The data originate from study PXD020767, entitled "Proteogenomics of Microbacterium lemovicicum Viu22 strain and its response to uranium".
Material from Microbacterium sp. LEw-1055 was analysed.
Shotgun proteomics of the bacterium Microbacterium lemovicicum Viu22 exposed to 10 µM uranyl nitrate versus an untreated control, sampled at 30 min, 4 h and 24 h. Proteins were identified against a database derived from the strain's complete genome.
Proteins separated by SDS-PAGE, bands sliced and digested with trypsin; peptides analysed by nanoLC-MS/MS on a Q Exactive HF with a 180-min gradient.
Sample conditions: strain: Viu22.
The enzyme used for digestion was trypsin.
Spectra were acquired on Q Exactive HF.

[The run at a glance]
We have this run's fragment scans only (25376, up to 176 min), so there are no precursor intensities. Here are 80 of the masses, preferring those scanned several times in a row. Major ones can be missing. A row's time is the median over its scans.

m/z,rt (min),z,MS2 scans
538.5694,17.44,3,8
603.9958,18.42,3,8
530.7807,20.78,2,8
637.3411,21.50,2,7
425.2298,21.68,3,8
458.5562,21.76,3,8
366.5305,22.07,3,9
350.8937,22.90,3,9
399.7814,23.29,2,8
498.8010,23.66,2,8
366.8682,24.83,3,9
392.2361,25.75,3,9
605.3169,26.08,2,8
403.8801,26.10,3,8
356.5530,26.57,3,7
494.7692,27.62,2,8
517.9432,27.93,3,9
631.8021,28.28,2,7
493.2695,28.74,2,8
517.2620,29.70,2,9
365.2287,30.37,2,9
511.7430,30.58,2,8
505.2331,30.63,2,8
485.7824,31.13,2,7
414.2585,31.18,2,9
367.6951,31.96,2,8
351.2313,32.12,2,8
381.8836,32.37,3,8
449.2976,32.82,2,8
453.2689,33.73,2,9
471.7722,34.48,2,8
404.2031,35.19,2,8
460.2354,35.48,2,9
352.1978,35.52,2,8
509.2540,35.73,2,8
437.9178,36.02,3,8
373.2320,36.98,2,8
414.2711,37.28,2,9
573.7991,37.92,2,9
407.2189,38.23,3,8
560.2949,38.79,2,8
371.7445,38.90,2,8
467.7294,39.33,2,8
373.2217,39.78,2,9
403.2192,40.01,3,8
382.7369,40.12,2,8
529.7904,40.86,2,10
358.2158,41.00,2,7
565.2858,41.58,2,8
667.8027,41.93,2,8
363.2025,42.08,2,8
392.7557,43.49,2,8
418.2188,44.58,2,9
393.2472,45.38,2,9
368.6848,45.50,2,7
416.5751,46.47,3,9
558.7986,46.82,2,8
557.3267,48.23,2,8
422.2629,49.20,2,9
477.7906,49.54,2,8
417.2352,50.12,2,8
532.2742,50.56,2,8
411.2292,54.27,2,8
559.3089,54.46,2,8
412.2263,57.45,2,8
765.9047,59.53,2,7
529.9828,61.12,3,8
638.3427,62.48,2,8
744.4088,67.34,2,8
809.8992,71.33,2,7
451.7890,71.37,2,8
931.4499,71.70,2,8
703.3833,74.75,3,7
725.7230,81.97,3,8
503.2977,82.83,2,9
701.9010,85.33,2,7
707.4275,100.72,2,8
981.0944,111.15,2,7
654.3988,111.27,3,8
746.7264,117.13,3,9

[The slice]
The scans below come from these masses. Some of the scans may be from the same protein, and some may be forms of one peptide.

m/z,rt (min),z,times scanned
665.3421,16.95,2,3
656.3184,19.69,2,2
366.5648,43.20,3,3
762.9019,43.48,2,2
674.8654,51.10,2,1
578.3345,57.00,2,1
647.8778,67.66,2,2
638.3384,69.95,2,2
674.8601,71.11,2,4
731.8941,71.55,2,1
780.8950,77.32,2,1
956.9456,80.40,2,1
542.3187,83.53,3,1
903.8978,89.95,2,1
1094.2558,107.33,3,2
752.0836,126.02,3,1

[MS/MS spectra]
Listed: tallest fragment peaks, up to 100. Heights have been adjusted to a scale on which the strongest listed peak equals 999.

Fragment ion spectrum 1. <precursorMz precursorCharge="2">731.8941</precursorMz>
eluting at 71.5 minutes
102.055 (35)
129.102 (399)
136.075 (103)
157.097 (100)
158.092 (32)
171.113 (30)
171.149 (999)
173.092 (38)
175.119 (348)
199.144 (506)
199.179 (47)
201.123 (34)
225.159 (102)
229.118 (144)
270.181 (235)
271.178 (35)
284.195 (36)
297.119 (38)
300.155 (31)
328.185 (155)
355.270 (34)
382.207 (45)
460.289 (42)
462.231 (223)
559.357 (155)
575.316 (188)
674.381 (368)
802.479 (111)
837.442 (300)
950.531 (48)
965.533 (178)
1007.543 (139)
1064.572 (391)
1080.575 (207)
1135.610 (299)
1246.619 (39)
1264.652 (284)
Fragment ions:
102.055,imm. E
136.075,imm. Y
158.092,y1-NH3
171.113,int GL
171.149,a2
175.119,y1
199.144,b2
201.123,int VE-CO
229.118,int VE
300.155,int VEA
328.185,b3
462.231,y4
575.316,y5
674.381,y6
837.442,y7
950.531,y8
1007.543,y9
1064.572,y10
1135.610,y11
1264.652,y12
Rank 1: VVEAGGLYVLGTER [fairly high, 90%]
From: Protein translocase subunit SecA (secA, A0A147F6V5, Microbacterium testaceum)
Further peaks fit a co-eluting peptide: VGLIDYKDVATLR [z=2] - b2 157.097, b3 270.181, y4 460.289, y5 559.357, y7 802.479

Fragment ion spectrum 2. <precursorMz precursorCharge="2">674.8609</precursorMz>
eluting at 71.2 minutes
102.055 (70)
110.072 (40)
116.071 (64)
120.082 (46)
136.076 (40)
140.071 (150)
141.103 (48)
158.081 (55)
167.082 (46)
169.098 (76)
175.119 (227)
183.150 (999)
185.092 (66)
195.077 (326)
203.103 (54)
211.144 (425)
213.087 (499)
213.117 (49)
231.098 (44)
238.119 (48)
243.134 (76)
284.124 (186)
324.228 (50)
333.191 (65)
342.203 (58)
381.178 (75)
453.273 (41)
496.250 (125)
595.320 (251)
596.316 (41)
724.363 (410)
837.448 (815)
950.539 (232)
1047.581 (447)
Fragment ions:
102.055,a1
136.076,imm. Y
141.103,int AP-CO
169.098,int AP
175.119,y1
183.150,int PI-CO
203.103,a2
211.144,int PI
213.087,b2-H2O
231.098,b2
243.134,int LE
284.124,b3-H2O
324.228,int PIL
333.191,y3
342.203,int LEV
381.178,b4-H2O
453.273,int PILE
496.250,y4
595.320,y5
724.363,y6
837.448,y7
950.539,y8
1047.581,y9
Rank 1: ETAPILEVYSAR [high, 99%]

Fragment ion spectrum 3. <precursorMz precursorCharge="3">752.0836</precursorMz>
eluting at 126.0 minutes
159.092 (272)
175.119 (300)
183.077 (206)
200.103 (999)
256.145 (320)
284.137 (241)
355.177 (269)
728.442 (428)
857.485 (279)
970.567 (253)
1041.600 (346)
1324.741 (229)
Fragment ions:
159.092,imm. W
175.119,y1
183.077,b2-NH3
200.103,b2
256.145,int PW-CO
284.137,int PW
355.177,int PWA
728.442,y6
857.485,y7
970.567,y8
1041.600,y9
1324.741,y11
Rank 1: AQLFASGVGVPWALEAQQLLR [fairly high, 90%]

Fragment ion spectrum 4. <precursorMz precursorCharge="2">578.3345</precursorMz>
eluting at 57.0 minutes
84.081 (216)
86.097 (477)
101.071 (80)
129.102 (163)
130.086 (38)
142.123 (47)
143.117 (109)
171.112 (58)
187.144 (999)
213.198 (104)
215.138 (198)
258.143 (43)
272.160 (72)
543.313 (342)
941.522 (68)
Fragment ions:
84.081,imm. K-NH3
86.097,imm. L/I
129.102,y1-H2O
130.086,y1-NH3
143.117,int IG-CO
171.112,int IG
187.144,a2
215.138,b2
258.143,y2-H2O
272.160,b3
543.313,y5
941.522,y9
Rank 1: TIGVLEPGIEK [fairly high, 90%]
From: Protein translocase subunit SecA (secA, A0A147F6V5, Microbacterium testaceum)

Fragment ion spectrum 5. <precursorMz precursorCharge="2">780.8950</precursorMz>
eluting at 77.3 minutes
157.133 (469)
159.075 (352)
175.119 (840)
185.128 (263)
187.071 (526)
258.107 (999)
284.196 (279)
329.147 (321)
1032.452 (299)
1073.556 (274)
Fragment ions:
159.075,a2
175.119,y1
187.071,b2
258.107,b3
329.147,b4
1073.556,y10
Rank 1: DAAAASAENPFAVVAR isolated at M+1 [fairly high, 85%]

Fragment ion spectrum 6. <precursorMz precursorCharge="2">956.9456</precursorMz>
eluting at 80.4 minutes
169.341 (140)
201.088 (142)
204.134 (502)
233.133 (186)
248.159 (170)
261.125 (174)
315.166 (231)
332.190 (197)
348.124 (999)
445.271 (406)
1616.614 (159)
Fragment ions:
201.088,b2
204.134,y2
233.133,int M(+15.99)L-CO
261.125,int M(+15.99)L
315.166,y3-NH3
332.190,y3
348.124,b3
445.271,y4
Rank 1: AEM(+15.99)LYDDDADLSIIQGK [fairly high, 90%]

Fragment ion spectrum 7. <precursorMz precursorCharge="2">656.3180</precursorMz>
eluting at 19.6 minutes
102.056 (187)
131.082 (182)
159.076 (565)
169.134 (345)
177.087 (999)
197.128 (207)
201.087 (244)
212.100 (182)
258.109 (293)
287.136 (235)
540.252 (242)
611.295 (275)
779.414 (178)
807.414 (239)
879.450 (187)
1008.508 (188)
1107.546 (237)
Fragment ions:
102.056,imm. E
159.076,y2-H2O
169.134,int PV-CO
177.087,y2
197.128,int PV
201.087,int AE
258.109,int AEG
287.136,y4-H2O
540.252,b5
611.295,b6
779.414,a8
807.414,b8
Rank 1: GPRNDAPVAEGASA [fairly high, 90%]

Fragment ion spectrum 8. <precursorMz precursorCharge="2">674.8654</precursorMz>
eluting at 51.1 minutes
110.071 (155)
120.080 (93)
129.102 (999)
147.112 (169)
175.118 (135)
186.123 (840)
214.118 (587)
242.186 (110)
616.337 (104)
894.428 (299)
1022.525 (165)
Fragment ions:
175.118,y1
186.123,a2
214.118,b2
242.186,int LK
616.337,y5
894.428,y7
1022.525,y8
Rank 1: NVLKYDDVLNR [high, 99%]
From: Protein translocase subunit SecA (secA, A0A147F6V5, Microbacterium testaceum)

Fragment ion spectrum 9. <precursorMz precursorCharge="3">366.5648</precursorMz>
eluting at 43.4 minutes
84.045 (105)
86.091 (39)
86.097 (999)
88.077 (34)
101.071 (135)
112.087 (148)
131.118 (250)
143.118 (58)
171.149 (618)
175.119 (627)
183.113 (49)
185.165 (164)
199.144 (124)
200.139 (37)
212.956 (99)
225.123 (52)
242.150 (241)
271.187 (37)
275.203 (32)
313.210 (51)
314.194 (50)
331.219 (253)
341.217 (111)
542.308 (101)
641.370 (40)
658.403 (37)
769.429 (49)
Fragment ions:
84.045,imm. Q-NH3
86.097,imm. L/I
101.071,imm. Q
112.087,imm. R-NH3
171.149,a2
175.119,y1
199.144,b2
242.150,int LQ
313.210,y2-H2O
314.194,y2-NH3
331.219,y2
341.217,int VLQ
542.308,y4-NH3
641.370,y5-NH3
658.403,y5
769.429,y6-NH3
Rank 1: VVLQVLDRR [high, 99%]
From: Protein translocase subunit SecA (secA, A0A147F6V5, Microbacterium testaceum)

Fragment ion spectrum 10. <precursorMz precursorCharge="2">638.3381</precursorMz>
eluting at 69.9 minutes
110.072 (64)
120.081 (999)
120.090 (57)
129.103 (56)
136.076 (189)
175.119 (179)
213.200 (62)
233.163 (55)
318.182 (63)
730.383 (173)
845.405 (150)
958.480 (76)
Fragment ions:
120.081,imm. F
175.119,y1
318.182,b3
730.383,y6
845.405,y7
958.480,y8
Rank 1: LGFLDGQIQER [fairly high, 90%]

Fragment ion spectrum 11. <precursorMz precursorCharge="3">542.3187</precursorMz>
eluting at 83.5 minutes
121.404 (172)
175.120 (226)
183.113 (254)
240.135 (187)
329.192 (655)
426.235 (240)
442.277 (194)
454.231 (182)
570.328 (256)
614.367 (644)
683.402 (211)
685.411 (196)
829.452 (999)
Fragment ions:
175.120,y1
329.192,y3
442.277,y4
454.231,b5-NH3
570.328,b6
614.367,y6
683.402,b7
685.411,y7
829.452,y9
Rank 1: QVSGVVLLGSAATLGPR [high, 99%]

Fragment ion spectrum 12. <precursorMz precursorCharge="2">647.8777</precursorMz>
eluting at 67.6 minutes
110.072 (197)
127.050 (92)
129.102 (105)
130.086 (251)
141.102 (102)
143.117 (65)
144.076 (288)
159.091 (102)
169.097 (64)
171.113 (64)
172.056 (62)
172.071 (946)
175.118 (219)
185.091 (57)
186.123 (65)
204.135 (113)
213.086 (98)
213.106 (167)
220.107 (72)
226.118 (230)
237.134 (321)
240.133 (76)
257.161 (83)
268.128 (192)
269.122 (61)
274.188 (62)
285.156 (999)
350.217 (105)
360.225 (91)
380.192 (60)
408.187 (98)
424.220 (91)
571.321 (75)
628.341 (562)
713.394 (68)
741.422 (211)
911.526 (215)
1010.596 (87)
Fragment ions:
129.102,y1-H2O
130.086,y1-NH3
143.117,int GI-CO
144.076,a2
171.113,int GI
172.071,b2
186.123,y2-H2O
204.135,y2
257.161,a3
268.128,b3-NH3
269.122,int GPN
285.156,b3
360.225,y4
424.220,b5-NH3
571.321,y6
628.341,y7
741.422,y8
911.526,y10
1010.596,y11
Rank 1: NGIVGIIGPNGVGK [high, 99%]

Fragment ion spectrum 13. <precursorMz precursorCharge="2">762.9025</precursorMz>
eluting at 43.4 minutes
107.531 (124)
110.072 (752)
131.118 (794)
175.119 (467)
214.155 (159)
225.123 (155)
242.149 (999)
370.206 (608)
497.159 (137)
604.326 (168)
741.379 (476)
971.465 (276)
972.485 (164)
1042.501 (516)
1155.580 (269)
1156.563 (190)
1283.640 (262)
Fragment ions:
110.072,imm. H
214.155,a2
225.123,b2-NH3
242.149,b2
370.206,b3
604.326,y6
741.379,y7
971.465,y9
1042.501,y10
1155.580,y11
1283.640,y12
Rank 1: LQQLATEHLMGARG [fairly high, 90%]

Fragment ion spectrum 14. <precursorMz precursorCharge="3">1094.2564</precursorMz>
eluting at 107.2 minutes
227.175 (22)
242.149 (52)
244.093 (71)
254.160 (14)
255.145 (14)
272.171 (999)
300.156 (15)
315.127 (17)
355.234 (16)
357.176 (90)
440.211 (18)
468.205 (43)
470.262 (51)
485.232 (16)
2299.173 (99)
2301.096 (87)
Fragment ions:
227.175,b2
242.149,int LQ
244.093,int QD
254.160,y2-H2O
255.145,y2-NH3
272.171,y2
355.234,b3
357.176,int LQD
470.262,b4
Rank 1: LLQDAGLPAGVVNVFTTSTSGAVSEPIIRDPR [low, 60%]

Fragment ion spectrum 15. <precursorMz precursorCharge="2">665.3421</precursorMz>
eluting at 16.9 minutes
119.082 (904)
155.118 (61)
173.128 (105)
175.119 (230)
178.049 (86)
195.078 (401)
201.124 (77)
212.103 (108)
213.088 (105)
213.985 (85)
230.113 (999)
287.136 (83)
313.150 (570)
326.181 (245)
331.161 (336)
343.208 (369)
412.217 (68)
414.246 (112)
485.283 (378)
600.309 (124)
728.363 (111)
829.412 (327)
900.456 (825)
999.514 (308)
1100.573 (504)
Fragment ions:
173.128,int TV-CO
175.119,y1
201.124,int TV
212.103,b2-H2O
213.088,b2-NH3
230.113,b2
313.150,b3-H2O
326.181,y3-NH3
331.161,b3
343.208,y3
412.217,b4-H2O
414.246,y4
485.283,y5
600.309,y6
728.363,y7
829.412,y8
900.456,y9
999.514,y10
1100.573,y11
Rank 1: TQTVATQDAAPAR [high, 99%]

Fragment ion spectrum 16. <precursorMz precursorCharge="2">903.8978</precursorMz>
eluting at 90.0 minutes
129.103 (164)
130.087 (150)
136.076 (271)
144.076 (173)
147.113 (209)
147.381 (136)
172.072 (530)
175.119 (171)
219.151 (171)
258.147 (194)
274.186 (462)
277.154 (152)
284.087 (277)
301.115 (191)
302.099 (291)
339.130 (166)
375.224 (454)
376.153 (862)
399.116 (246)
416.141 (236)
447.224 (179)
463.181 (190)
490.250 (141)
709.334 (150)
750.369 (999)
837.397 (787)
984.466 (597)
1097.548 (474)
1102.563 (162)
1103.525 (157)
Fragment ions:
129.103,y1-H2O
130.087,y1-NH3
136.076,imm. Y
144.076,a2
147.113,y1
172.072,b2
258.147,y2-H2O
277.154,int YL
284.087,b3-NH3
301.115,b3
302.099,int GED
375.224,y3
376.153,int PYD
399.116,b4-NH3
416.141,b4
463.181,int SPYD
490.250,y4
750.369,y6
837.397,y7
984.466,y8
1097.548,y9
Rank 1: NGEDMYLFSPYDVEK [high, 99%]
From: Ribonucleoside-diphosphate reductase (NS220_17100, A0A147ESZ2, Microbacterium testaceum)

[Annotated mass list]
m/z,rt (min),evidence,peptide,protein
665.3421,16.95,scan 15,TQTVATQDAAPAR,-
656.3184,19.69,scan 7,GPRNDAPVAEGASA,-
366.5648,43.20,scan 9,VVLQVLDRR,secA
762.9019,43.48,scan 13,LQQLATEHLMGARG,-
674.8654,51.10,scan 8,NVLKYDDVLNR,secA
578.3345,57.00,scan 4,TIGVLEPGIEK,secA
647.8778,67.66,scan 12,NGIVGIIGPNGVGK,-
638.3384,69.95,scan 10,LGFLDGQIQER,-
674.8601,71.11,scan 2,ETAPILEVYSAR,-
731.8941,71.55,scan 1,VVEAGGLYVLGTER,secA
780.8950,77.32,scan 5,DAAAASAENPFAVVAR isolated at M+1,-
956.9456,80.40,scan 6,AEM(+15.99)LYDDDADLSIIQGK,-
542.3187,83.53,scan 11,QVSGVVLLGSAATLGPR,-
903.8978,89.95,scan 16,NGEDMYLFSPYDVEK,Ribonucleoside-diphosphate reductase (A0A147ESZ2)
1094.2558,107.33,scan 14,LLQDAGLPAGVVNVFTTSTSGAVSEPIIRDPR (uncertain),-
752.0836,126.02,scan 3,AQLFASGVGVPWALEAQQLLR,-

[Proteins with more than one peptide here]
- Scans 1, 4, 8 and 9: 4 peptides of Protein translocase subunit SecA (secA, A0A147F6V5, Microbacterium testaceum). These scans cover residues 260-270, 545-558, 641-651 and 766-774 of its 934 residues.